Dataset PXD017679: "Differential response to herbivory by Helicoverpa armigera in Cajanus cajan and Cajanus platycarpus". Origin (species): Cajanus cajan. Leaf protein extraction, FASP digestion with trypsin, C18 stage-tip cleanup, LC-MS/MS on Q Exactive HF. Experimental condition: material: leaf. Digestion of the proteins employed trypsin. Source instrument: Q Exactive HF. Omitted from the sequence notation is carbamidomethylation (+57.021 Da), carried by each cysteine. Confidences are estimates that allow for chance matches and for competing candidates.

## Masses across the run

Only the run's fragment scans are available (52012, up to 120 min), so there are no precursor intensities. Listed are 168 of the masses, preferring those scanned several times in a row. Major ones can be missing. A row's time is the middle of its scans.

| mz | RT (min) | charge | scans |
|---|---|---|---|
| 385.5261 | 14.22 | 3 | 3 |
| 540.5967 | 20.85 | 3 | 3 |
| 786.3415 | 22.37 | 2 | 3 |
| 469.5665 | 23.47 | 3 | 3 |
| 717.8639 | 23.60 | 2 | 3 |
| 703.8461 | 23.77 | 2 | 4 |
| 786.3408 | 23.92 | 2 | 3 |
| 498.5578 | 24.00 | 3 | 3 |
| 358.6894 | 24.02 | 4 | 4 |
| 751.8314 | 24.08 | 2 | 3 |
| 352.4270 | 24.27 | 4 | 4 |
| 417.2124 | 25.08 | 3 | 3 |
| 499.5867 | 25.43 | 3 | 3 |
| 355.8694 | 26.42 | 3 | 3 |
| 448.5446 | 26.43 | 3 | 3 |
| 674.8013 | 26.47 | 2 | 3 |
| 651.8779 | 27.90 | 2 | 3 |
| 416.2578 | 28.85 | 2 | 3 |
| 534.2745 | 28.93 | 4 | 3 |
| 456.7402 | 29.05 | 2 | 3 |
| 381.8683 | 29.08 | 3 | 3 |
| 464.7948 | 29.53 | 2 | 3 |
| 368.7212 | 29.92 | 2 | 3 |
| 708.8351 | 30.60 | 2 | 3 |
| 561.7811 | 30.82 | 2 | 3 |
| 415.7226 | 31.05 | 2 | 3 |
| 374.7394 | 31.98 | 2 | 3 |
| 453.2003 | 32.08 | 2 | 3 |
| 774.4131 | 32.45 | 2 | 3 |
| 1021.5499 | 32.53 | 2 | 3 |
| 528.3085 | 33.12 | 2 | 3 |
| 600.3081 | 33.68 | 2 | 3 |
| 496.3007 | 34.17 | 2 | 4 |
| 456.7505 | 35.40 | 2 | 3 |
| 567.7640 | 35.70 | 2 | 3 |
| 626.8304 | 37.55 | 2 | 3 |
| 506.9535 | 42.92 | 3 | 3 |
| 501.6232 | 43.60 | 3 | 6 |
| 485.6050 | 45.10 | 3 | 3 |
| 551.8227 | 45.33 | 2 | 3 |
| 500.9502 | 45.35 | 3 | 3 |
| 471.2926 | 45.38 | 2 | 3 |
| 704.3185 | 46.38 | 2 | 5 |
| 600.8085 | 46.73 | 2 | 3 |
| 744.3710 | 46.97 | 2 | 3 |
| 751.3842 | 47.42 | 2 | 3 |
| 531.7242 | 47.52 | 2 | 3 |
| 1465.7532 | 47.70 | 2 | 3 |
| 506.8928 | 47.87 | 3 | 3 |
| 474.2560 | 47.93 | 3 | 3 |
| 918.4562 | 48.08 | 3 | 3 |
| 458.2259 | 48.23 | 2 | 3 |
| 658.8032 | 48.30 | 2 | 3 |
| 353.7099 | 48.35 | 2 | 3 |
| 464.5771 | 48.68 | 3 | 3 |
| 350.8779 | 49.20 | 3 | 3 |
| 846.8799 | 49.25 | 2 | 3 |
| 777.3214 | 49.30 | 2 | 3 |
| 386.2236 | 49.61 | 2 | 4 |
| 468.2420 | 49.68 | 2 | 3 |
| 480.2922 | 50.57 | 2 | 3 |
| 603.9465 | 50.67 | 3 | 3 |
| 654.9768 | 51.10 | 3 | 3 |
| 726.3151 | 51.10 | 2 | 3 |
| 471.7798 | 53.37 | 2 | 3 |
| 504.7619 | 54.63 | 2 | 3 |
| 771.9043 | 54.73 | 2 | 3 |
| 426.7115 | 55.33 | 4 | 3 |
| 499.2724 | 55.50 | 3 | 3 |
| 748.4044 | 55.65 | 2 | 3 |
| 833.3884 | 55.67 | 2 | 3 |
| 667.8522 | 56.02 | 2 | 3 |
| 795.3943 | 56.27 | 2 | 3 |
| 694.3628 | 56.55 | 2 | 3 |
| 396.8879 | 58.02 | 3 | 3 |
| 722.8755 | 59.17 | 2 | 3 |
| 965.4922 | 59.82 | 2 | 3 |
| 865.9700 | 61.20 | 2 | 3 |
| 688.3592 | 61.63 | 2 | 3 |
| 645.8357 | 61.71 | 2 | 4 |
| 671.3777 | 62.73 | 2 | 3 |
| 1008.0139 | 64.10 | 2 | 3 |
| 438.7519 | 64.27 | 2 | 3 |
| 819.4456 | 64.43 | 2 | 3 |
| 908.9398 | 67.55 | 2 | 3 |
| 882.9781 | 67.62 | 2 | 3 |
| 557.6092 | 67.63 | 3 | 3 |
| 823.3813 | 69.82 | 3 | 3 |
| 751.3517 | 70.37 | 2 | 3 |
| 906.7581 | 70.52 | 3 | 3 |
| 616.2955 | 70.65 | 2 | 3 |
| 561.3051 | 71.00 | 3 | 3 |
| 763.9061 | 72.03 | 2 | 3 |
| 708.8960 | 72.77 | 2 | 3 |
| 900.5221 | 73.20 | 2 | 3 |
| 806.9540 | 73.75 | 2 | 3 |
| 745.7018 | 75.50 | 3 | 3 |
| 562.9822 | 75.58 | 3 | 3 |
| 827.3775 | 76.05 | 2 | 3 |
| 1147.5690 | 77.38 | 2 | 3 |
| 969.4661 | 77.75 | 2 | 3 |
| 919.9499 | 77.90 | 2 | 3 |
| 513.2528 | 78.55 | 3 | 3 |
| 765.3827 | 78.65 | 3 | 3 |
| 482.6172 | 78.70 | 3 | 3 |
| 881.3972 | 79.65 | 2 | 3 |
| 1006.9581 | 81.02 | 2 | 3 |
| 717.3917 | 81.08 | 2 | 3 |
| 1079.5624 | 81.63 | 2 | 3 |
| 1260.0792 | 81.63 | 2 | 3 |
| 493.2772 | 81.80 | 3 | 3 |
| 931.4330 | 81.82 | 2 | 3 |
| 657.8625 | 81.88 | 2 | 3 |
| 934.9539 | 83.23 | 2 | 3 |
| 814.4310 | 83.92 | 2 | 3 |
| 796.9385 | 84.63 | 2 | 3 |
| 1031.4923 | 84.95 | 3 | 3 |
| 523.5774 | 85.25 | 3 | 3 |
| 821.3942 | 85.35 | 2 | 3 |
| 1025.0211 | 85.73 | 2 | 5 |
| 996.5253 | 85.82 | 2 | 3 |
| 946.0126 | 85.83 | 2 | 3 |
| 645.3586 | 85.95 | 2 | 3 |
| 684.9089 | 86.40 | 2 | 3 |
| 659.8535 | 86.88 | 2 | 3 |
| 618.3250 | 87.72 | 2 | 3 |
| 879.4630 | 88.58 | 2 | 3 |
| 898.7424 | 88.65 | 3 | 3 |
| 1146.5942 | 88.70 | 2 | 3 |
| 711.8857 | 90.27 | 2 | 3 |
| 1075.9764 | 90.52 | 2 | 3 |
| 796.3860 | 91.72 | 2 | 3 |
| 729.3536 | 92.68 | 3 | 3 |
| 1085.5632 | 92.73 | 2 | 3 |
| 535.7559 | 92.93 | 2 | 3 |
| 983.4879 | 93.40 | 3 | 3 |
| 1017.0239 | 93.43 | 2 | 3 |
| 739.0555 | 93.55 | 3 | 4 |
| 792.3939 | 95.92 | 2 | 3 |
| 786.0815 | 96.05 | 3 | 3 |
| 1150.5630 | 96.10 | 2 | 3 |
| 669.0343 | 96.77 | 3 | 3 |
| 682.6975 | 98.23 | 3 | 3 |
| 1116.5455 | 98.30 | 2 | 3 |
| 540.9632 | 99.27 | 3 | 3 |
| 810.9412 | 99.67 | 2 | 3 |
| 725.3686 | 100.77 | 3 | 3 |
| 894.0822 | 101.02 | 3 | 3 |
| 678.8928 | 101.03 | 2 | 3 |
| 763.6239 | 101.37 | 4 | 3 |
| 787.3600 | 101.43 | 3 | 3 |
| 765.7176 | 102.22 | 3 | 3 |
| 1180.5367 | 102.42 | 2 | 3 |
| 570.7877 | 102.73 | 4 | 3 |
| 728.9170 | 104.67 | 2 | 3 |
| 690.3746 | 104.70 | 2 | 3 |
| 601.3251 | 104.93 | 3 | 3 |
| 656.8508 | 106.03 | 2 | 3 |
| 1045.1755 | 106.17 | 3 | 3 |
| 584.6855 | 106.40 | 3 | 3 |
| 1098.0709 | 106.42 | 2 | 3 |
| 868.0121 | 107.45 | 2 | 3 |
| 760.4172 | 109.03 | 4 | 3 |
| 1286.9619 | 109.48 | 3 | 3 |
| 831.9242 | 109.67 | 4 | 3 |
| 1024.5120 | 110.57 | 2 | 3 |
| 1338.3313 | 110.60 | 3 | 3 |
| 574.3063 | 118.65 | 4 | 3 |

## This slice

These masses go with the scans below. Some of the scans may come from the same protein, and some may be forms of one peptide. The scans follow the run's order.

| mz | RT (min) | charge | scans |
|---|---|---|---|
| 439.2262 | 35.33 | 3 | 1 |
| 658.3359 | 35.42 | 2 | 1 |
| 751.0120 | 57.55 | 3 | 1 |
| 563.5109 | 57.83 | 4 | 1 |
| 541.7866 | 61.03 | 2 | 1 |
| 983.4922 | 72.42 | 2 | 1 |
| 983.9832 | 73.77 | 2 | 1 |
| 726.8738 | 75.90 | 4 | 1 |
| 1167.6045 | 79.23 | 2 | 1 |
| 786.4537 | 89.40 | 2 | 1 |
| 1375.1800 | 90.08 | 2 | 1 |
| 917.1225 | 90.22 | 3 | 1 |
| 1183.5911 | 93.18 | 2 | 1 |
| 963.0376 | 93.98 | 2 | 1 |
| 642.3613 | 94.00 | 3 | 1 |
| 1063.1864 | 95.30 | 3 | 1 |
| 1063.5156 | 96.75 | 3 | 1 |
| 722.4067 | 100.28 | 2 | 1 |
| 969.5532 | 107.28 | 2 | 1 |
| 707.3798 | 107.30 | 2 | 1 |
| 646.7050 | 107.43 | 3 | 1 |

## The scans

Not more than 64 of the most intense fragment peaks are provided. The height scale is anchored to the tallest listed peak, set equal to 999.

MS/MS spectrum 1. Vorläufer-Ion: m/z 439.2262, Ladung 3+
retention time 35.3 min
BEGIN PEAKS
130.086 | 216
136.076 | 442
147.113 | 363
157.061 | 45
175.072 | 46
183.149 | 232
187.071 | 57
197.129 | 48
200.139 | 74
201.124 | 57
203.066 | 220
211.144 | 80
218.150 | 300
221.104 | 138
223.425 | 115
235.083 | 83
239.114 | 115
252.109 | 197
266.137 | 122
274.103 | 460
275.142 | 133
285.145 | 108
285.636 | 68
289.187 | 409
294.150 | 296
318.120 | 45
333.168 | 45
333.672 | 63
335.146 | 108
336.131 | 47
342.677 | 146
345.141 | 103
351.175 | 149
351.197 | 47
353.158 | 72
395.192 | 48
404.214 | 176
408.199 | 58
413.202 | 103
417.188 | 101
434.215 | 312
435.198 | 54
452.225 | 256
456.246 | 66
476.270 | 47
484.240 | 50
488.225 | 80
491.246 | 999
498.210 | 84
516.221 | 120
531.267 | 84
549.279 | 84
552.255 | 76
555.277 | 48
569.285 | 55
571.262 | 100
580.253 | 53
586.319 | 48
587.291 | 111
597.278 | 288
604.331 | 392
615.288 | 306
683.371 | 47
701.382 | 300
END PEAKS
Peak identities: 491.25 = y5, 274.10 = internal SDA, 136.08 = imm(Y), 289.19 = y3, 604.33 = y6, 147.11 = y1, 434.22 = b4-H2O, 615.29 = b5, 701.38 = y7, 218.15 = y2, 597.28 = b5-H2O, 452.23 = b4, 183.15 = internal PL-CO, 203.07 = internal SD, 130.09 = y1-NH3, 252.11 = internal NH, 404.21 = y4, 351.18 = b3, 221.10 = internal HT-H2O, 516.22 = internal NHTY, 239.11 = internal HT, 587.29 = a5, 335.15 = internal NHT-H2O, 345.14 = internal SDAA, 413.20 = internal PLSD, 211.14 = internal PL, 200.14 = y2-H2O, 353.16 = internal NHT, 201.12 = y2-NH3, 187.07 = internal DA, 435.20 = b4-NH3, 484.24 = internal PLSDA, 555.28 = internal PLSDAA, 586.32 = y6-H2O, 351.20 = y7++, 683.37 = y7-H2O, 175.07 = internal SD-CO, 333.17 = b3-H2O
Assignment: VNHTYPLSDAAK (99%)

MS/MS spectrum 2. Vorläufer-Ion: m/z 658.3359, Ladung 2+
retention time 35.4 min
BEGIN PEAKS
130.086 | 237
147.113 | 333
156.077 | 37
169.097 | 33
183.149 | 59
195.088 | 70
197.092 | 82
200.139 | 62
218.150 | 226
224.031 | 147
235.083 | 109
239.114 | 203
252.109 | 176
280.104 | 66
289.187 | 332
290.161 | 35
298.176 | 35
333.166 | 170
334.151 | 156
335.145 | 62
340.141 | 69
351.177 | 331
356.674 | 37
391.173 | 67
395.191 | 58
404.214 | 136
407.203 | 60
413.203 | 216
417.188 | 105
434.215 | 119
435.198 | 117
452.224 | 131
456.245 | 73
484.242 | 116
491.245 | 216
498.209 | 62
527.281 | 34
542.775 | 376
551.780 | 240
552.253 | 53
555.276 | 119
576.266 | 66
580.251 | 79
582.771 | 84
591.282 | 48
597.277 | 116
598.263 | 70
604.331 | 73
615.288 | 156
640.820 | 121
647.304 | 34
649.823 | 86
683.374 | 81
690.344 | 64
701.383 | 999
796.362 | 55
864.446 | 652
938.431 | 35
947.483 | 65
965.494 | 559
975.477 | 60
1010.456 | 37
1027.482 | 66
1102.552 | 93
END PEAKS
The same neutral mass as scan 1, at another charge and at about the same time. Recurring here: scan 1's b5, y1, y2, y3, y4, y5, y6 and y7.
Peak identities: 701.38 = y7, 864.45 = y8, 965.49 = y9, 542.78 = y10-H2O++, 147.11 = y1, 289.19 = y3, 351.18 = b3, 551.78 = y10++, 130.09 = y1-NH3, 218.15 = y2, 413.20 = internal PLSD, 491.25 = y5, 239.11 = internal HT, 252.11 = internal NH, 333.17 = b3-H2O, 615.29 = b5, 334.15 = b3-NH3, 404.21 = y4, 452.22 = b4, 555.28 = internal PLSDAA, 434.22 = b4-H2O, 435.20 = b4-NH3, 484.24 = internal PLSDA, 597.28 = b5-H2O, 1102.55 = y10, 649.82 = p-NH3++, 197.09 = b2-NH3, 683.37 = y7-H2O, 604.33 = y6, 598.26 = b5-NH3, 1027.48 = b9, 947.48 = y9-H2O, 200.14 = y2-H2O, 1010.46 = b9-NH3, 356.67 = b6++, 298.18 = internal PLS
Assignment: VNHTYPLSDAAK (99%)

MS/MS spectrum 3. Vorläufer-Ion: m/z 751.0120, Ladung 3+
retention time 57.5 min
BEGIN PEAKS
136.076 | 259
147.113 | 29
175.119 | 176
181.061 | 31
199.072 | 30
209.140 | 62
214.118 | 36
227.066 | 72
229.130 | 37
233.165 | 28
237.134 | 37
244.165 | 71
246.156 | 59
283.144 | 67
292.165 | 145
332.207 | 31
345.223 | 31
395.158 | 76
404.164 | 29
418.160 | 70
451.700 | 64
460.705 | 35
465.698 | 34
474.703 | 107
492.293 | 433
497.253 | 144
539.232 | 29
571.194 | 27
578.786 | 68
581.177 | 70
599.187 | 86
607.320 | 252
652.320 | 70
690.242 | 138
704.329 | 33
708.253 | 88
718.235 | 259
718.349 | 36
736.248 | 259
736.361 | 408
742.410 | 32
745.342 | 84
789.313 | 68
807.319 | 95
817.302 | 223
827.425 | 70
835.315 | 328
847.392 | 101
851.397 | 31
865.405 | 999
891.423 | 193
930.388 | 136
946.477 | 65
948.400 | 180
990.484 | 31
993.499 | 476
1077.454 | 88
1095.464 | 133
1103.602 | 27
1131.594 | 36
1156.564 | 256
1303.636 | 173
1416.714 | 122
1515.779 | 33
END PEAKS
Peak identities: 865.41 = y7, 993.50 = y8, 492.29 = y4, 736.36 = y6, 835.32 = b7, 136.08 = imm(Y), 718.24 = b6-H2O, 736.25 = b6, 1156.56 = y9, 607.32 = y5, 817.30 = b7-H2O, 948.40 = b8, 175.12 = y1, 1303.64 = y10, 292.17 = internal YK, 497.25 = y8++, 930.39 = b8-H2O, 1095.46 = b9, 1416.71 = y11, 474.70 = b8++, 847.39 = y7-H2O, 807.32 = a7, 708.25 = a6, 1077.45 = b9-H2O, 599.19 = b5, 745.34 = p-NH3+++, 227.07 = b2-H2O, 418.16 = b7++, 581.18 = b5-H2O, 652.32 = y10++, 578.79 = y9++, 209.14 = internal HV-CO, 246.16 = y2, 237.13 = internal HV, 229.13 = y2-NH3, 718.35 = y6-H2O, 465.70 = b8-H2O++, 1515.78 = y12, 345.22 = y3, 539.23 = b9-H2O++, 571.19 = a5
Assignment: EDGCHHVIFYKEEDFVAR (99%)

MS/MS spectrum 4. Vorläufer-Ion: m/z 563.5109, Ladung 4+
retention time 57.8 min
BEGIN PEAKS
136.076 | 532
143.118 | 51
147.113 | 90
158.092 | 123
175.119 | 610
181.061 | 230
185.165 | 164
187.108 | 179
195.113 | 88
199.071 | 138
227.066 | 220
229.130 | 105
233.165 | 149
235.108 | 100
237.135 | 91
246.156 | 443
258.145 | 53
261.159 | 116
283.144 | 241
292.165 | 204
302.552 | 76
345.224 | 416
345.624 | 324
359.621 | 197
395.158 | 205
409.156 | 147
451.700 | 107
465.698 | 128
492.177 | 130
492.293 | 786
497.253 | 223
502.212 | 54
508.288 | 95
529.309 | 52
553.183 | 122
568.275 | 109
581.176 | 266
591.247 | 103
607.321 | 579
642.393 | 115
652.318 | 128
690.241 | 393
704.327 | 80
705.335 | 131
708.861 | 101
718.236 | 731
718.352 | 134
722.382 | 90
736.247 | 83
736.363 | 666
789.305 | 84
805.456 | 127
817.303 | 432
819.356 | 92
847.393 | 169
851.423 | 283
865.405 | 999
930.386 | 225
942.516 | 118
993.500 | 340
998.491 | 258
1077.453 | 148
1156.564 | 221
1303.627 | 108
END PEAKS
Same neutral mass as scan 3, at another charge and at about the same time. Shared peaks include that scan's y5, y6, y7, y8, y8++, y9, y10 and y10++.
Peak identities: 865.41 = y7, 492.29 = y4, 718.24 = b6-H2O, 736.36 = y6, 175.12 = y1, 607.32 = y5, 136.08 = imm(Y), 246.16 = y2, 817.30 = b7-H2O, 345.22 = y3, 993.50 = y8, 581.18 = b5-H2O, 930.39 = b8-H2O, 497.25 = y8++, 1156.56 = y9, 227.07 = b2-H2O, 292.17 = internal YK, 359.62 = b6-H2O++, 847.39 = y7-H2O, 233.17 = internal IF-CO, 1077.45 = b9-H2O, 409.16 = b7-H2O++, 718.35 = y6-H2O, 492.18 = internal GCHH, 465.70 = b8-H2O++, 652.32 = y10++, 158.09 = y1-NH3, 261.16 = internal IF, 568.28 = internal FYKE, 1303.63 = y10, 229.13 = y2-NH3, 708.86 = y11++, 237.14 = internal HV, 736.25 = b6, 502.21 = internal KEED, 258.15 = internal KE
Assignment: EDGCHHVIFYKEEDFVAR (99%)

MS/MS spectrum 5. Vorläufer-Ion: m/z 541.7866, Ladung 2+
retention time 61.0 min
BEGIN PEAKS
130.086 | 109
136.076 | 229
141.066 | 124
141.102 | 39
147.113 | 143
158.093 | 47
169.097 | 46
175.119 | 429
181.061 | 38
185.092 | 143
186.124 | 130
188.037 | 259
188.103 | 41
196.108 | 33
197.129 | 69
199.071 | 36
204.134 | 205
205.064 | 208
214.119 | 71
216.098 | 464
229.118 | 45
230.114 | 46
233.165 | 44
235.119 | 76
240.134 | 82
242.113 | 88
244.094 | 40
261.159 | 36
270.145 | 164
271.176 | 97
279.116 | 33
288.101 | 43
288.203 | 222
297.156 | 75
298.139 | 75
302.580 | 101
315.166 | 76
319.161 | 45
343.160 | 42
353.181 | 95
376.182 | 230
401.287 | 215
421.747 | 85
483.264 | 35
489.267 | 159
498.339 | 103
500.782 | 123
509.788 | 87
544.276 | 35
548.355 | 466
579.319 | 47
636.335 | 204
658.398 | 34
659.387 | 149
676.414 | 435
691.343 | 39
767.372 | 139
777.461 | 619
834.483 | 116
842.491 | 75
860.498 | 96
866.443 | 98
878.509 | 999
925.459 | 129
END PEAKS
Peak identities: 878.51 = y7, 777.46 = y6, 548.36 = y4, 676.41 = y5, 175.12 = y1, 288.20 = y2, 401.29 = y3, 205.06 = b2, 659.39 = y5-NH3, 141.07 = b2-CH4SO, 271.18 = y2-NH3, 860.50 = y7-H2O, 242.11 = b3-CH4SO, 509.79 = p-CH4SO++, 158.09 = y1-NH3, 230.11 = internal TQ, 233.17 = internal FL-CO, 288.10 = b3-H2O, 343.16 = b4-CH4SO, 261.16 = internal FL
Assignment: GM[Oxidation]TTQFLLR (99%)

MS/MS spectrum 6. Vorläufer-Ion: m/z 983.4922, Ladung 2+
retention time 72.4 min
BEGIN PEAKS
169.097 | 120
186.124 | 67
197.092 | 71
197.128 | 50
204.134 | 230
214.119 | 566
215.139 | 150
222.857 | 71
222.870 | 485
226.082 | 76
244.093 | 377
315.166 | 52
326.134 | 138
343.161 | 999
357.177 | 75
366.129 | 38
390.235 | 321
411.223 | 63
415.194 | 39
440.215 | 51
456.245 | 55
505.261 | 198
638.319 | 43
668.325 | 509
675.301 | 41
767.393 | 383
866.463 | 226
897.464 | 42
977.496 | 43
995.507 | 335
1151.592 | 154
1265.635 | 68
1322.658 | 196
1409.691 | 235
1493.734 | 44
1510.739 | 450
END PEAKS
Peak identities: 343.16 = b3, 214.12 = b2, 668.33 = y6, 1510.74 = y15, 767.39 = y7, 244.09 = internal NE, 995.51 = y9, 390.24 = y4, 1409.69 = y14, 204.13 = y2, 866.46 = y8, 505.26 = y5, 1322.66 = y13, 1151.59 = y11, 215.14 = internal IT, 326.13 = b3-NH3, 226.08 = internal NE-H2O, 357.18 = internal NEI, 197.09 = b2-NH3, 1265.64 = y12, 186.12 = a2, 456.25 = b4, 315.17 = a3, 197.13 = internal IT-H2O, 977.50 = y9-H2O, 366.13 = internal YDS
Assignment: VNEITSGNGVEVVYDSVGK (99%)

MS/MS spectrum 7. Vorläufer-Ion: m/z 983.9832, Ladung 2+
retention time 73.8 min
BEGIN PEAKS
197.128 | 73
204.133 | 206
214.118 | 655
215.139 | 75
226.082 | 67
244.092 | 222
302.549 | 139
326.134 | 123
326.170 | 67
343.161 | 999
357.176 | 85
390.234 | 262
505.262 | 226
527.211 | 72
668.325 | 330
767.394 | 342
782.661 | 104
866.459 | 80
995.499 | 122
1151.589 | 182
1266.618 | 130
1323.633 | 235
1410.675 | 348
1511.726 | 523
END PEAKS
Relative to scan 6, the neutral mass is about 0.98 Da heavier. The peaks in common include that scan's y2, y4, y5, y6, y7, y8, y9 and y11. Moved by the same mass: that scan's y12 to 1266.62, y13 to 1323.63, y14 to 1410.68, y15 to 1511.73.
Peak identities: 343.16 = b3, 214.12 = b2, 1511.73 = y15, 1410.68 = y14, 767.39 = y7, 668.33 = y6, 390.23 = y4, 1323.63 = y13, 505.26 = y5, 244.09 = internal NE, 204.13 = y2, 1151.59 = y11, 1266.62 = y12, 326.13 = b3-NH3, 995.50 = y9, 357.18 = internal NEI, 866.46 = y8, 215.14 = internal IT, 197.13 = internal IT-H2O, 226.08 = internal NE-H2O
Assignment: VNEITSGN[Deamidated]GVEVVYDSVGK (99%)

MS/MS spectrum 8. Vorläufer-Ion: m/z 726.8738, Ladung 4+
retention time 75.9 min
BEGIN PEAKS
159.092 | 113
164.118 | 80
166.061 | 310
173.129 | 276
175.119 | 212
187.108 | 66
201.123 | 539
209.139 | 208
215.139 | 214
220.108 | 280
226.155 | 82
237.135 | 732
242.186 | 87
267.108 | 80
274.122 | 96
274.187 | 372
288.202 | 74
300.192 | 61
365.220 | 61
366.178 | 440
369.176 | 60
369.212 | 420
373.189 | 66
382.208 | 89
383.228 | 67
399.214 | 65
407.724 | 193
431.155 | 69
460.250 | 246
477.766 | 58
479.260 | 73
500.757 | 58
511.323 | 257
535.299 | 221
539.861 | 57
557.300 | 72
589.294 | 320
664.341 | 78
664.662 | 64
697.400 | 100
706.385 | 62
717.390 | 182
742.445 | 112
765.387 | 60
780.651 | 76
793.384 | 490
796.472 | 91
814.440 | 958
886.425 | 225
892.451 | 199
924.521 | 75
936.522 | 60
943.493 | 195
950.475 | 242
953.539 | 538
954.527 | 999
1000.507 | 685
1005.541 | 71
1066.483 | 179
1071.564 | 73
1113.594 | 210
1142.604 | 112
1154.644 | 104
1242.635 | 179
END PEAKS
Peak identities: 814.44 = y7, 237.14 = b2, 1000.51 = y9, 793.38 = b8, 366.18 = b3, 274.19 = y2, 589.29 = y5, 460.25 = y4, 950.48 = y16++, 886.43 = y15++, 175.12 = y1, 1113.59 = y10, 209.14 = a2, 892.45 = b9, 943.49 = y8, 407.72 = y7++, 717.39 = y6, 1242.64 = y11, 159.09 = imm(W), 242.19 = internal LK, 226.16 = internal PK, 267.11 = internal HE, 664.34 = b7, 479.26 = b4, 557.30 = y10++, 1005.54 = b10, 431.16 = internal WED, 399.21 = y7-NH3++, 765.39 = a8, 500.76 = y9++
Assignment: VHELGGAEVLKWEDVEIGEPKEGEVR (99%)

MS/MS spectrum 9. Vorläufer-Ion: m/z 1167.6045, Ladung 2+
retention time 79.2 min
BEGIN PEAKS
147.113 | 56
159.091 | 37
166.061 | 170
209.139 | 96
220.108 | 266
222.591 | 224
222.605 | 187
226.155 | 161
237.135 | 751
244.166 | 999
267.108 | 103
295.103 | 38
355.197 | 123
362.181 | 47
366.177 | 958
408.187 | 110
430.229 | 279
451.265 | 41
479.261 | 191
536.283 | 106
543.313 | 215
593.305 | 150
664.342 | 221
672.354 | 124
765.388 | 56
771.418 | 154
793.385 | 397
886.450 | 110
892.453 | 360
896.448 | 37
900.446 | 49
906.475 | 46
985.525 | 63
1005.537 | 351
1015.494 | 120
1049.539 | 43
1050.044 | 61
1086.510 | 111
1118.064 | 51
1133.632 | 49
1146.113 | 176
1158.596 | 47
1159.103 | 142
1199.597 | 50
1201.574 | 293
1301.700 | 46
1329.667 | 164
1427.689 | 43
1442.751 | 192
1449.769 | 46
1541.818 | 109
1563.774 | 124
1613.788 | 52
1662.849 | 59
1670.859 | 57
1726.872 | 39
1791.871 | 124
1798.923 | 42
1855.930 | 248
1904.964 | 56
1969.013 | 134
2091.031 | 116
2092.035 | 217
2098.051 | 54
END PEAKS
Compared with scan 8, the neutral mass is about 570.27 Da lighter. Recurring here: scan 8's b2, b3, b4, b7, b8, b9 and b10. Moved by the same mass: that scan's y6 to 147.11 (y1 here), y7 to 244.17 (y2 here), y9 to 430.23 (y4 here), y10 to 543.31 (y5 here), y11 to 672.35 (y6 here).
Peak identities: 244.17 = y2, 366.18 = b3, 237.14 = b2, 793.39 = b8, 892.45 = b9, 1005.54 = b10, 1201.57 = y10, 430.23 = y4, 1855.93 = y17, 664.34 = b7, 2092.04 = b19 M+1, 543.31 = y5, 1442.75 = y12, 479.26 = b4, 1329.67 = y11, 226.16 = y2-H2O, 771.42 = y7, 593.31 = b6, 1969.01 = y18, 1563.77 = b14, 672.35 = y6, 355.20 = y3-H2O, 1015.49 = y9, 2091.03 = b19, 886.45 = y8, 1541.82 = y13, 536.28 = b5, 267.11 = internal HE, 209.14 = a2, 1050.04 = y19++ M+1, 1662.85 = b15, 1670.86 = y14, 765.39 = a8, 1904.96 = b17, 147.11 = y1, 2098.05 = y19, 1118.06 = y20++, 1133.63 = b11, 1158.60 = p-H2O++, 1301.70 = b12-H2O, 1049.54 = y19++, 1798.92 = y16, 451.27 = a4, 896.45 = b16++, 159.09 = imm(W)
Assignment: VHELGGAEVLKWEDVEIGEPK (99%)

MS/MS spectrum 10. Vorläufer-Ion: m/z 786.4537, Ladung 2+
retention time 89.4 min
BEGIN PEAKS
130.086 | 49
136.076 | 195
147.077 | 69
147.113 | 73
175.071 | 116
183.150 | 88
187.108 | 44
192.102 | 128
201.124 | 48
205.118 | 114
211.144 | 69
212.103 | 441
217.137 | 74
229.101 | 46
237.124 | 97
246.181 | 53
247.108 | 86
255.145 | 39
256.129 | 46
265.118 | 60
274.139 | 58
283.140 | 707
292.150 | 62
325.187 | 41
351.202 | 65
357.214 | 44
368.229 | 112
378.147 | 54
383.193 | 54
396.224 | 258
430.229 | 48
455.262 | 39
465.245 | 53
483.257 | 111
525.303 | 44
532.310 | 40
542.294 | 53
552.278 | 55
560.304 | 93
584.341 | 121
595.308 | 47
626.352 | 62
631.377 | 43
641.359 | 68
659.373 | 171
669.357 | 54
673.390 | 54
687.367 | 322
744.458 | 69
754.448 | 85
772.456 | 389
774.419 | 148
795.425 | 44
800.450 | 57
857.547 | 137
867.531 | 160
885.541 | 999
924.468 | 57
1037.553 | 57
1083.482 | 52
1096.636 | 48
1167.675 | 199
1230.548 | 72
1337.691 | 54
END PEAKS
Peak identities: 885.54 = b9, 283.14 = internal PNA, 212.10 = internal PN, 772.46 = b8, 687.37 = y7, 396.22 = internal IPNA, 1167.68 = b12, 659.37 = b7, 867.53 = b9-H2O, 857.55 = a9, 584.34 = b12++, 175.07 = internal SS, 205.12 = y2, 483.26 = internal PNALS, 560.30 = b6, 183.15 = internal IP-CO, 754.45 = b8-H2O, 147.08 = internal SS-CO, 211.14 = internal IP, 744.46 = a8, 641.36 = b7-H2O, 292.15 = y3, 274.14 = y3-H2O, 800.45 = y8, 669.36 = y7-H2O, 542.29 = b6-H2O, 201.12 = internal LS, 1096.64 = b11, 187.11 = y2-H2O, 631.38 = a7, 325.19 = internal IPN, 532.31 = a6
Assignment: KTSGSVVLIPNALSSV (99%)
Likely also present: YTMIEGDPLGDKLESIGYEVK (3+), giving 147.11 = y1, 246.18 = y2, 265.12 = b2, 595.31 = y5, 795.43 = y7, 924.47 = y8, 1037.55 = y9, 1337.69 = y12

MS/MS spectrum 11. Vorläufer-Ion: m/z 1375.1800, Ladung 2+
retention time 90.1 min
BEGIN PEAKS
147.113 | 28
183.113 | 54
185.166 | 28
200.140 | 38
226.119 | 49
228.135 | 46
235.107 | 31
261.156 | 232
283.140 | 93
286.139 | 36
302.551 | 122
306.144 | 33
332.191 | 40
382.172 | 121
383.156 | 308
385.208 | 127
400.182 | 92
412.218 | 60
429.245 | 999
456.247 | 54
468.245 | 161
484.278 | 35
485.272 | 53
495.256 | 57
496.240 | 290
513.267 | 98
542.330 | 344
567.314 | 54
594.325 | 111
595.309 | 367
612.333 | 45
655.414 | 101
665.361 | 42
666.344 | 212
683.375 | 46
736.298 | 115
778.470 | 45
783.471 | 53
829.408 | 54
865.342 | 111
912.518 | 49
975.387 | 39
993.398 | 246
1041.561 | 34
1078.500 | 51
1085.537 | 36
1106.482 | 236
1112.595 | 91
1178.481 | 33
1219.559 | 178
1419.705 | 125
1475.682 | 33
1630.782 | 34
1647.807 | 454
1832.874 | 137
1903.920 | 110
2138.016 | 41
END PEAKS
Peak identities: 429.25 = y4, 1647.81 = y15, 595.31 = b6-NH3, 542.33 = y5, 383.16 = b4-NH3, 496.24 = b5-NH3, 261.16 = y2, 666.34 = b7-NH3, 1832.87 = y17, 385.21 = internal VGDL, 1419.71 = y13, 382.17 = b4-H2O, 594.33 = b6-H2O, 1903.92 = y18, 655.41 = y6, 513.27 = b5, 283.14 = internal GQP, 400.18 = b4, 1112.60 = y10, 412.22 = y4-NH3, 495.26 = b5-H2O, 829.41 = b8-NH3, 485.27 = a5, 783.47 = y7, 226.12 = internal QP, 912.52 = y8, 228.14 = b2, 683.38 = b7, 612.33 = b6, 665.36 = b7-H2O, 2138.02 = y20, 332.19 = y3, 200.14 = a2, 286.14 = internal GDL, 1085.54 = b11-NH3, 484.28 = internal EQIL, 1630.78 = y15-NH3, 1041.56 = y9, 306.14 = internal AYA, 235.11 = internal AY, 147.11 = y1
Assignment: QVGDLVAYAGQPMGSYAEEQILPANK (99%)

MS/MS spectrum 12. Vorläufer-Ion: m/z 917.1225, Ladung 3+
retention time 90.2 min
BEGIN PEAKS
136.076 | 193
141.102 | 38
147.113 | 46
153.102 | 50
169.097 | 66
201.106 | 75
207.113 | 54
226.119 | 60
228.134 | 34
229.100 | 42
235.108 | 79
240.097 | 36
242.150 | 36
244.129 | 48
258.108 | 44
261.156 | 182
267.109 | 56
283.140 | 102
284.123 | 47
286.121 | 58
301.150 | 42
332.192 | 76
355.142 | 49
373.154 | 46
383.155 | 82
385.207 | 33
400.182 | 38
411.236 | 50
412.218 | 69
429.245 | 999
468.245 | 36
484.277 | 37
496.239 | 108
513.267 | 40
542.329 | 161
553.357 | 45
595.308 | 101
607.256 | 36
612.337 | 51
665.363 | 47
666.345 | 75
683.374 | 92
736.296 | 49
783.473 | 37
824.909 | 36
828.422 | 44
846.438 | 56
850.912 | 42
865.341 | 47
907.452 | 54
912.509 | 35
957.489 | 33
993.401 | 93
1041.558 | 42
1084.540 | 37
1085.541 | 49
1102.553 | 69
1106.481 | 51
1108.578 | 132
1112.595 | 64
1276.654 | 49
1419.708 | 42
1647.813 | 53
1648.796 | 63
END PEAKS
The same neutral mass as scan 11, at another charge and at about the same time. The peaks in common include scan 11's y4, y5, y7, y8, y9, y10, y13 and y15.
Peak identities: 429.25 = y4, 136.08 = imm(Y), 261.16 = y2, 542.33 = y5, 496.24 = b5-NH3, 283.14 = internal GQP, 595.31 = b6-NH3, 683.37 = b7, 383.16 = b4-NH3, 235.11 = internal AY, 332.19 = y3, 201.11 = internal PM-CO, 666.35 = b7-NH3, 412.22 = y4-NH3, 1102.55 = b11, 169.10 = internal PA, 1112.60 = y10, 226.12 = internal QP, 286.12 = internal PMG, 846.44 = b8, 207.11 = internal AY-CO, 1647.81 = y15, 612.34 = b6, 411.24 = y4-H2O, 1085.54 = b11-H2O M+1, 244.13 = y2-NH3, 665.36 = b7-H2O, 147.11 = y1, 373.15 = internal PMGS, 258.11 = internal EQ, 828.42 = b8-H2O, 229.10 = internal PM, 1041.56 = y9, 1419.71 = y13, 513.27 = b5, 400.18 = b4, 141.10 = internal PA-CO, 783.47 = y7, 1084.54 = b11-H2O, 484.28 = internal EQIL, 240.10 = internal EQ-H2O, 607.26 = internal PMGSYA, 242.15 = internal QI, 912.51 = y8, 228.13 = b2, 385.21 = internal VGDL
Assignment: QVGDLVAYAGQPMGSYAEEQILPANK (99%)

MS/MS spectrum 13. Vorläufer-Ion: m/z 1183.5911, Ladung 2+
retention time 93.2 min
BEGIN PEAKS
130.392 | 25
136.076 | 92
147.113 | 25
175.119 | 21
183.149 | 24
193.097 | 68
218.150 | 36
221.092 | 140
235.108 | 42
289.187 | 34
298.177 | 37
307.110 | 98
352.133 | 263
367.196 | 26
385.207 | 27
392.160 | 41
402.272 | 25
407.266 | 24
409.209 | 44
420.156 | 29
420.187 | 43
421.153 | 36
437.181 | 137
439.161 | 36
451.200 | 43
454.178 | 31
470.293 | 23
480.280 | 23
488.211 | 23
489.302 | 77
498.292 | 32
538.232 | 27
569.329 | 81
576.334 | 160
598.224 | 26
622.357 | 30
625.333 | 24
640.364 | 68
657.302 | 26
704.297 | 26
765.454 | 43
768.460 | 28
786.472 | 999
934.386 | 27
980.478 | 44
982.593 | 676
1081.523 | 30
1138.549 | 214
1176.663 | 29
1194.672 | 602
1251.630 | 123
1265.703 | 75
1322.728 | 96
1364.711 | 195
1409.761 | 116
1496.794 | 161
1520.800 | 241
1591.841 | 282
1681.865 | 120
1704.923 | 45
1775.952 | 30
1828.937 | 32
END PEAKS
Peak identities: 786.47 = y8, 982.59 = y10, 1194.67 = y12, 352.13 = b3, 1496.79 = y16, 576.33 = y6, 221.09 = b2, 1681.87 = y18, 1409.76 = y15, 1322.73 = y14, 136.08 = imm(Y), 569.33 = internal PLSSLA, 489.30 = y5, 1265.70 = y13, 193.10 = a2, 409.21 = internal PDPV, 451.20 = b4, 420.19 = internal SFGQ, 235.11 = internal SF, 298.18 = internal PLS, 218.15 = y2, 289.19 = y3, 498.29 = internal PLSSL, 1828.94 = y19, 1176.66 = y12-H2O, 768.46 = y8-H2O, 385.21 = internal PLSS, 538.23 = b5, 402.27 = y4, 147.11 = y1, 407.27 = internal PVPL
Assignment: GYMVSFGQSSGAPDPVPLSSLAAK (99%)

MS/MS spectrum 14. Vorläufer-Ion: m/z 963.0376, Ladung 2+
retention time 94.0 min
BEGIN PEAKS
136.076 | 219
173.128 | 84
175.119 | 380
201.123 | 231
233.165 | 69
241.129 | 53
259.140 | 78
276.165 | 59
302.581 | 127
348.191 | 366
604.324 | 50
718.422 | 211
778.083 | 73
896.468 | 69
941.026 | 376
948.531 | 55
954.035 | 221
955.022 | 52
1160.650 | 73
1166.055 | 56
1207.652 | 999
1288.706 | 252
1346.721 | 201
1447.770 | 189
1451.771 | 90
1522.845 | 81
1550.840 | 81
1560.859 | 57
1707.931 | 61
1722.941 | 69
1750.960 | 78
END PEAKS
Peak identities: 1207.65 = y10, 175.12 = y1, 348.19 = b3, 1288.71 = b11, 201.12 = b2, 954.04 = p-H2O++, 136.08 = imm(Y), 718.42 = b6, 1346.72 = y11-NH3, 1447.77 = y12-NH3, 1451.77 = b12, 173.13 = a2, 1550.84 = b13, 1522.85 = a13, 1750.96 = b15, 259.14 = y2-NH3, 1160.65 = b10, 896.47 = y7, 1707.93 = y14-NH3, 276.17 = y2, 1560.86 = y13-NH3, 604.32 = y10++
Assignment: SLFLTRPTLMQYVVTR (99%)

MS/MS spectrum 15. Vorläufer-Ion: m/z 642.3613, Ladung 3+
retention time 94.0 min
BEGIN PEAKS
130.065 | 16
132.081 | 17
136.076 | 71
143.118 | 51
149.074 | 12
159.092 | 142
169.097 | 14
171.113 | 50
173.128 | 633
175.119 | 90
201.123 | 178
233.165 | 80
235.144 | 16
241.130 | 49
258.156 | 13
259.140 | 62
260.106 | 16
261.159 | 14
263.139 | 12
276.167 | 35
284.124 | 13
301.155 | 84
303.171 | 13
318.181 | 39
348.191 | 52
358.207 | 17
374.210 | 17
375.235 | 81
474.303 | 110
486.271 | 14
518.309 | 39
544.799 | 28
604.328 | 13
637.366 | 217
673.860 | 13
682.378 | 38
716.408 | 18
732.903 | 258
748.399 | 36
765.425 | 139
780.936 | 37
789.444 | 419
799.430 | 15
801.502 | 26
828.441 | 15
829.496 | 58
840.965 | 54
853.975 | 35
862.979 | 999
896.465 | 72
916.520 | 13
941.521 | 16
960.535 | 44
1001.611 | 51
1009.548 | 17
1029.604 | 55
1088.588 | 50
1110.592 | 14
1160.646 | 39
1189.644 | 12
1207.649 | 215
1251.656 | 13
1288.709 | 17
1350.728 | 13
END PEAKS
The same neutral mass as scan 14, in a different charge state and at about the same time. The peaks in common include scan 14's b3, b10, b11, y1, y2, y7, y10 and y10++.
Peak identities: 862.98 = y14++, 173.13 = a2, 789.44 = y13++, 732.90 = y12++, 637.37 = y5, 1207.65 = y10, 201.12 = b2, 765.43 = y6, 474.30 = y4, 175.12 = y1, 375.24 = y3, 233.17 = internal LF-CO, 896.47 = y7, 136.08 = imm(Y), 259.14 = y2-NH3, 1029.60 = b9, 348.19 = b3, 1001.61 = a9, 518.31 = internal FLTR, 1160.65 = b10, 682.38 = y11++, 780.94 = y13-NH3++, 748.40 = y6-NH3, 276.17 = y2, 853.98 = y14-H2O++, 1009.55 = y8, 374.21 = y6-H2O++, 1288.71 = b11, 358.21 = y3-NH3, 235.14 = internal YV-CO, 260.11 = internal MQ, 261.16 = internal LF, 1110.59 = y9, 916.52 = b8, 673.86 = y11-NH3++, 258.16 = y2-H2O, 604.33 = y10++, 1189.64 = y10-H2O, 263.14 = internal YV
Assignment: SLFLTRPTLMQYVVTR (99%)

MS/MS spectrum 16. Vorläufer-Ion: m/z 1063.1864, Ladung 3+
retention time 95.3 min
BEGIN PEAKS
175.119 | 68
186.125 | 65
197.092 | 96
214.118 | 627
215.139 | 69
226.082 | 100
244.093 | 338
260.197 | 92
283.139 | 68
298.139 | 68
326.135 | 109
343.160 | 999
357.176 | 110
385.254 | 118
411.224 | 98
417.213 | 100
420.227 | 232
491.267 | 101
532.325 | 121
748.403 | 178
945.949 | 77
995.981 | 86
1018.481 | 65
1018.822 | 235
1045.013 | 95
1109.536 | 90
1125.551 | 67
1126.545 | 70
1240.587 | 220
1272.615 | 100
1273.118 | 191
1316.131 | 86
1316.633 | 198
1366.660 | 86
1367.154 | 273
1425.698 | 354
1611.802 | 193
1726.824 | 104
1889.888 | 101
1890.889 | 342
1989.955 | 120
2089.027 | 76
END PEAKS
Against scan 6, the neutral mass is about 1221.57 Da heavier. Recurring here: scan 6's b2 and b3. Moved by the same mass: scan 6's y2 to 1425.70 (y13 here), y4 to 1611.80 (y15 here), y5 to 1726.82 (y16 here), y6 to 1889.89 (y17 here).
Peak identities: 343.16 = b3, 214.12 = b2, 1425.70 = y13, 244.09 = internal NE, 1367.15 = y26++ M+1, 420.23 = y3, 1240.59 = y11, 1316.63 = y25++ M+1, 1611.80 = y15, 1273.12 = y24++ M+1, 748.40 = y7, 357.18 = internal NEI, 326.14 = b3-NH3, 1726.82 = y16, 491.27 = y4, 1889.89 = y17, 1272.62 = y24++, 226.08 = internal NE-H2O, 197.09 = b2-NH3, 260.20 = y2, 1316.13 = y25++, 1366.66 = y26++, 1126.55 = y10 M+1, 215.14 = internal IT, 1125.55 = y10, 186.13 = a2
Assignment: VNEITSGNGVEVVYDSVGKDTFEGSLACLK (99%)

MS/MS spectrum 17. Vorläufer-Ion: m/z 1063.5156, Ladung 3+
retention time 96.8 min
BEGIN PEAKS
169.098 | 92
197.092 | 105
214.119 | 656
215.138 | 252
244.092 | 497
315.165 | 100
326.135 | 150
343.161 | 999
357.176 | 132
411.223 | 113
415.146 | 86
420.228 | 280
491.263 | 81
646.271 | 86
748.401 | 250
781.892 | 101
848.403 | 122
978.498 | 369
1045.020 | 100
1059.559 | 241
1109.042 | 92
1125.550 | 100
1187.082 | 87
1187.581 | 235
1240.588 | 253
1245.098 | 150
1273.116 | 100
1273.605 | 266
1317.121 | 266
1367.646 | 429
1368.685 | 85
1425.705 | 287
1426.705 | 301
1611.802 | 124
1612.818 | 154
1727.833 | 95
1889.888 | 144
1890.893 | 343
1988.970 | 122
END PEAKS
Compared with scan 16, the neutral mass is about 0.99 Da heavier. Shared peaks include scan 16's y3, y4, y7, y10, y11, y13, y15 and y17. Moved by the same mass, divided by the ion's charge: that scan's y24++ to 1273.12.
Peak identities: 343.16 = b3, 214.12 = b2, 244.09 = internal NE, 1426.71 = y13 M+1, 1425.71 = y13, 420.23 = y3, 1240.59 = y11, 215.14 = internal IT, 748.40 = y7, 1187.58 = y22++ M+1, 1612.82 = y15 M+1, 326.14 = b3-NH3, 1889.89 = y17, 357.18 = internal NEI, 1611.80 = y15, 1988.97 = y18, 197.09 = b2-NH3, 1273.12 = y24++, 315.17 = a3, 1125.55 = y10, 1109.04 = y20++, 1187.08 = y22++, 1368.69 = y12, 491.26 = y4
Assignment: VNEITSGN[Deamidated]GVEVVYDSVGKDTFEGSLACLK (90%)

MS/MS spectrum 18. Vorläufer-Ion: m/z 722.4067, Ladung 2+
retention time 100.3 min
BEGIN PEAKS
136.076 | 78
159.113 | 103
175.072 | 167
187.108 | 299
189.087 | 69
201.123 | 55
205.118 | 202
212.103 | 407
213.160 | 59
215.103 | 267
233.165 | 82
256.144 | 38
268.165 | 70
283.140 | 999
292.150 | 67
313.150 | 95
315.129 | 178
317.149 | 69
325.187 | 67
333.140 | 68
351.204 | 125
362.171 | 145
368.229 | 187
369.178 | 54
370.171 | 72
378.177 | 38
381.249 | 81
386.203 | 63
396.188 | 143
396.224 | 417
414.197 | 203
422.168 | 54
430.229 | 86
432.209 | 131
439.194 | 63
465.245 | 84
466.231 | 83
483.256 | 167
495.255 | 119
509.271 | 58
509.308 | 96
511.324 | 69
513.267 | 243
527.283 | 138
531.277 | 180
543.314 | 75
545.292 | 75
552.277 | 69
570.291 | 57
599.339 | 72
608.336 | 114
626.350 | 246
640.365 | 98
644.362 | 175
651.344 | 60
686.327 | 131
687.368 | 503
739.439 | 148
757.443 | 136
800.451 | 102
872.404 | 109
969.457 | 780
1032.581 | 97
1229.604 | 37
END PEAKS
Against scan 10, the neutral mass is about 128.09 Da lighter. Recurring here: that scan's y2, y3, y7 and y8. Moved by the same mass: scan 10's b6 to 432.21 (b5 here), b7 to 531.28 (b6 here), b8 to 644.36 (b7 here), b9 to 757.44 (b8 here).
Peak identities: 283.14 = internal PNA, 687.37 = y7, 396.22 = internal IPNA, 187.11 = y2-H2O, 626.35 = b7-H2O, 513.27 = b6-H2O, 414.20 = b5-H2O, 205.12 = y2, 531.28 = b6, 315.13 = b4-H2O, 644.36 = b7, 483.26 = internal PNALS, 739.44 = b8-H2O, 757.44 = b8, 432.21 = b5, 800.45 = y8, 189.09 = b2, 333.14 = b4, 292.15 = y3, 325.19 = internal IPN, 386.20 = internal NALS, 570.29 = internal PNALSS
Assignment: TSGSVVLIPNALSSV (99%)

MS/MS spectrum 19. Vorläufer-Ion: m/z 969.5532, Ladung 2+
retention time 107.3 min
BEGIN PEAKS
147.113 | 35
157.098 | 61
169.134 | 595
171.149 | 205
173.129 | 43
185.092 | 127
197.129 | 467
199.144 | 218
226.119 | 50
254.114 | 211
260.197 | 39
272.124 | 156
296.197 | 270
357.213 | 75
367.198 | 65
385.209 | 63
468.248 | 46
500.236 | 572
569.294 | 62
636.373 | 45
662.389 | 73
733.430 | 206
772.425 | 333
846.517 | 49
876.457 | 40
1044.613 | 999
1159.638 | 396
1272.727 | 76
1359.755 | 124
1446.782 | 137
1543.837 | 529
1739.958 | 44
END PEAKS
Peak identities: 1044.61 = y10, 169.13 = internal VP-CO, 500.24 = internal PSSID, 1543.84 = y15, 197.13 = internal VP, 1159.64 = y11, 772.43 = y15++, 296.20 = b3, 199.14 = b2, 254.11 = internal PSS-H2O, 733.43 = y7, 171.15 = a2, 272.12 = internal PSS, 1446.78 = y14, 185.09 = internal PS, 1359.76 = y13, 1272.73 = y12, 357.21 = internal TIAA, 662.39 = y6, 385.21 = internal PSSI, 157.10 = internal PS-CO, 846.52 = y8, 468.25 = internal PVPSS, 1739.96 = y17, 260.20 = y2, 147.11 = y1
Assignment: VVPVPSSIDPTIAASIMLK (99%)

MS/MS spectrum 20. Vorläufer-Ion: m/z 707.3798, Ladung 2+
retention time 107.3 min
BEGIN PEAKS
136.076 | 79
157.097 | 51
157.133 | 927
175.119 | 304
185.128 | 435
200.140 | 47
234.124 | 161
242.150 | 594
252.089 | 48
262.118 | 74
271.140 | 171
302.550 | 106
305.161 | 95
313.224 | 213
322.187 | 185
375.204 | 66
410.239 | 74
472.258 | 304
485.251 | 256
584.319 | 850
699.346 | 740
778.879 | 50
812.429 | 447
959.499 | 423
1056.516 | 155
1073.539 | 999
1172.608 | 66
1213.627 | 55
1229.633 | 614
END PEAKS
Peak identities: 1073.54 = y8, 157.13 = a2, 584.32 = y4, 699.35 = y5, 1229.63 = y10, 242.15 = b3, 812.43 = y6, 185.13 = b2, 959.50 = y7, 175.12 = y1, 485.25 = y3, 322.19 = y2, 271.14 = internal GVN, 234.12 = internal NF-CO, 1056.52 = y8-NH3, 305.16 = y2-NH3, 136.08 = imm(Y), 262.12 = internal NF, 375.20 = internal NFI, 1172.61 = y9, 157.10 = internal GV
Assignment: AIGVNFIDVYFR (99%)

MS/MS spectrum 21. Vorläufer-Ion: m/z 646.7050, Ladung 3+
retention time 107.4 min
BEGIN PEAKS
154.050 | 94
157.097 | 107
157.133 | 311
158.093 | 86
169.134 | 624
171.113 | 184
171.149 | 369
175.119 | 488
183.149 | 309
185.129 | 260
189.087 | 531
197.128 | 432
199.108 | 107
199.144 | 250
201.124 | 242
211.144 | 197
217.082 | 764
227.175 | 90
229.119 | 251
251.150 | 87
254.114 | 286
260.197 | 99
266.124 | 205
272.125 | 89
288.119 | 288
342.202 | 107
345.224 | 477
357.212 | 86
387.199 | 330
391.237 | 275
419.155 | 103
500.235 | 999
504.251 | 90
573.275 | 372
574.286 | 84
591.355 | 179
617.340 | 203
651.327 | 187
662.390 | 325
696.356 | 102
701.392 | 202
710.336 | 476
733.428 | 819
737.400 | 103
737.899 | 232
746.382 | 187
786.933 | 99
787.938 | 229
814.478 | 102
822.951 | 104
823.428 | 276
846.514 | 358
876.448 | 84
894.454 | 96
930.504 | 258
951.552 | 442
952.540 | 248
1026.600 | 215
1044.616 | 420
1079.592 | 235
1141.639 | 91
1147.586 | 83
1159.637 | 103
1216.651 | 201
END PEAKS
The same neutral mass as scan 19, in a different charge state and at about the same time. The peaks in common include that scan's b2, y2, y6, y7, y8, y10 and y11.
Peak identities: 500.24 = internal PSSID, 733.43 = y7, 1044.62 = y10, 171.15 = a2, 846.51 = y8, 662.39 = y6, 254.11 = internal PSS-H2O, 391.24 = y3, 199.14 = b2, 1026.60 = y10-H2O, 591.36 = y5, 1159.64 = y11, 260.20 = y2, 1141.64 = y11-H2O, 272.13 = internal PSS, 357.21 = internal TIAA
Assignment: VVPVPSSIDPTIAASIMLK (99%)

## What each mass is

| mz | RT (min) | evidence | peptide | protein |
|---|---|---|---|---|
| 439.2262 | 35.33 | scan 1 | VNHTYPLSDAAK | Probable quinone oxidoreductase (A0A151S5F2) |
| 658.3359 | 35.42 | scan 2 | VNHTYPLSDAAK | Probable quinone oxidoreductase (A0A151S5F2) |
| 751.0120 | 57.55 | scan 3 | EDGCHHVIFYKEEDFVAR | Probable quinone oxidoreductase (A0A151S5F2) |
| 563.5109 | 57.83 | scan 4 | EDGCHHVIFYKEEDFVAR | Probable quinone oxidoreductase (A0A151S5F2) |
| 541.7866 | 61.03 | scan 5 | GM[Oxidation]TTQFLLR | Probable quinone oxidoreductase (A0A151S5F2) |
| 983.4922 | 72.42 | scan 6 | VNEITSGNGVEVVYDSVGK | Probable quinone oxidoreductase (A0A151S5F2) |
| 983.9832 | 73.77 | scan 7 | VNEITSGN[Deamidated]GVEVVYDSVGK | Probable quinone oxidoreductase (A0A151S5F2) |
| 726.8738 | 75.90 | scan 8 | VHELGGAEVLKWEDVEIGEPKEGEVR | Probable quinone oxidoreductase (A0A151S5F2) |
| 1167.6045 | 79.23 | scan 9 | VHELGGAEVLKWEDVEIGEPK | Probable quinone oxidoreductase (A0A151S5F2) |
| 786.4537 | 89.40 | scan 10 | KTSGSVVLIPNALSSV | Probable quinone oxidoreductase (A0A151S5F2) |
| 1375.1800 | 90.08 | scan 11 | QVGDLVAYAGQPMGSYAEEQILPANK | Probable quinone oxidoreductase (A0A151S5F2) |
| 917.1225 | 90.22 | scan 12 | QVGDLVAYAGQPMGSYAEEQILPANK | Probable quinone oxidoreductase (A0A151S5F2) |
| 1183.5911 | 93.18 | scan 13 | GYMVSFGQSSGAPDPVPLSSLAAK | Probable quinone oxidoreductase (A0A151S5F2) |
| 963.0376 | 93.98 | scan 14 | SLFLTRPTLMQYVVTR | Probable quinone oxidoreductase (A0A151S5F2) |
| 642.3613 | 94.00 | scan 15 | SLFLTRPTLMQYVVTR | Probable quinone oxidoreductase (A0A151S5F2) |
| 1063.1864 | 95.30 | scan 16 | VNEITSGNGVEVVYDSVGKDTFEGSLACLK | Probable quinone oxidoreductase (A0A151S5F2) |
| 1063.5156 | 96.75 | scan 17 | VNEITSGN[Deamidated]GVEVVYDSVGKDTFEGSLACLK | Probable quinone oxidoreductase (A0A151S5F2) |
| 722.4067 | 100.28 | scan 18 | TSGSVVLIPNALSSV | Probable quinone oxidoreductase (A0A151S5F2) |
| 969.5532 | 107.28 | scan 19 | VVPVPSSIDPTIAASIMLK | Probable quinone oxidoreductase (A0A151S5F2) |
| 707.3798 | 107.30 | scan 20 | AIGVNFIDVYFR | Probable quinone oxidoreductase (A0A151S5F2) |
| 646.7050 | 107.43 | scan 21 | VVPVPSSIDPTIAASIMLK | Probable quinone oxidoreductase (A0A151S5F2) |

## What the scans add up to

- Scans 1, 2, 3, 4, 5, 6, 7, 8, 9, 10, 11, 12, 13, 14, 15, 16, 17, 18, 19, 20 and 21: 14 peptides of Probable quinone oxidoreductase (KK1_028210, A0A151S5F2). These scans cover residues 7-32, 37-48, 80-133, 183-230, 233-272, 295-306 and 315-330 of its 330 residues.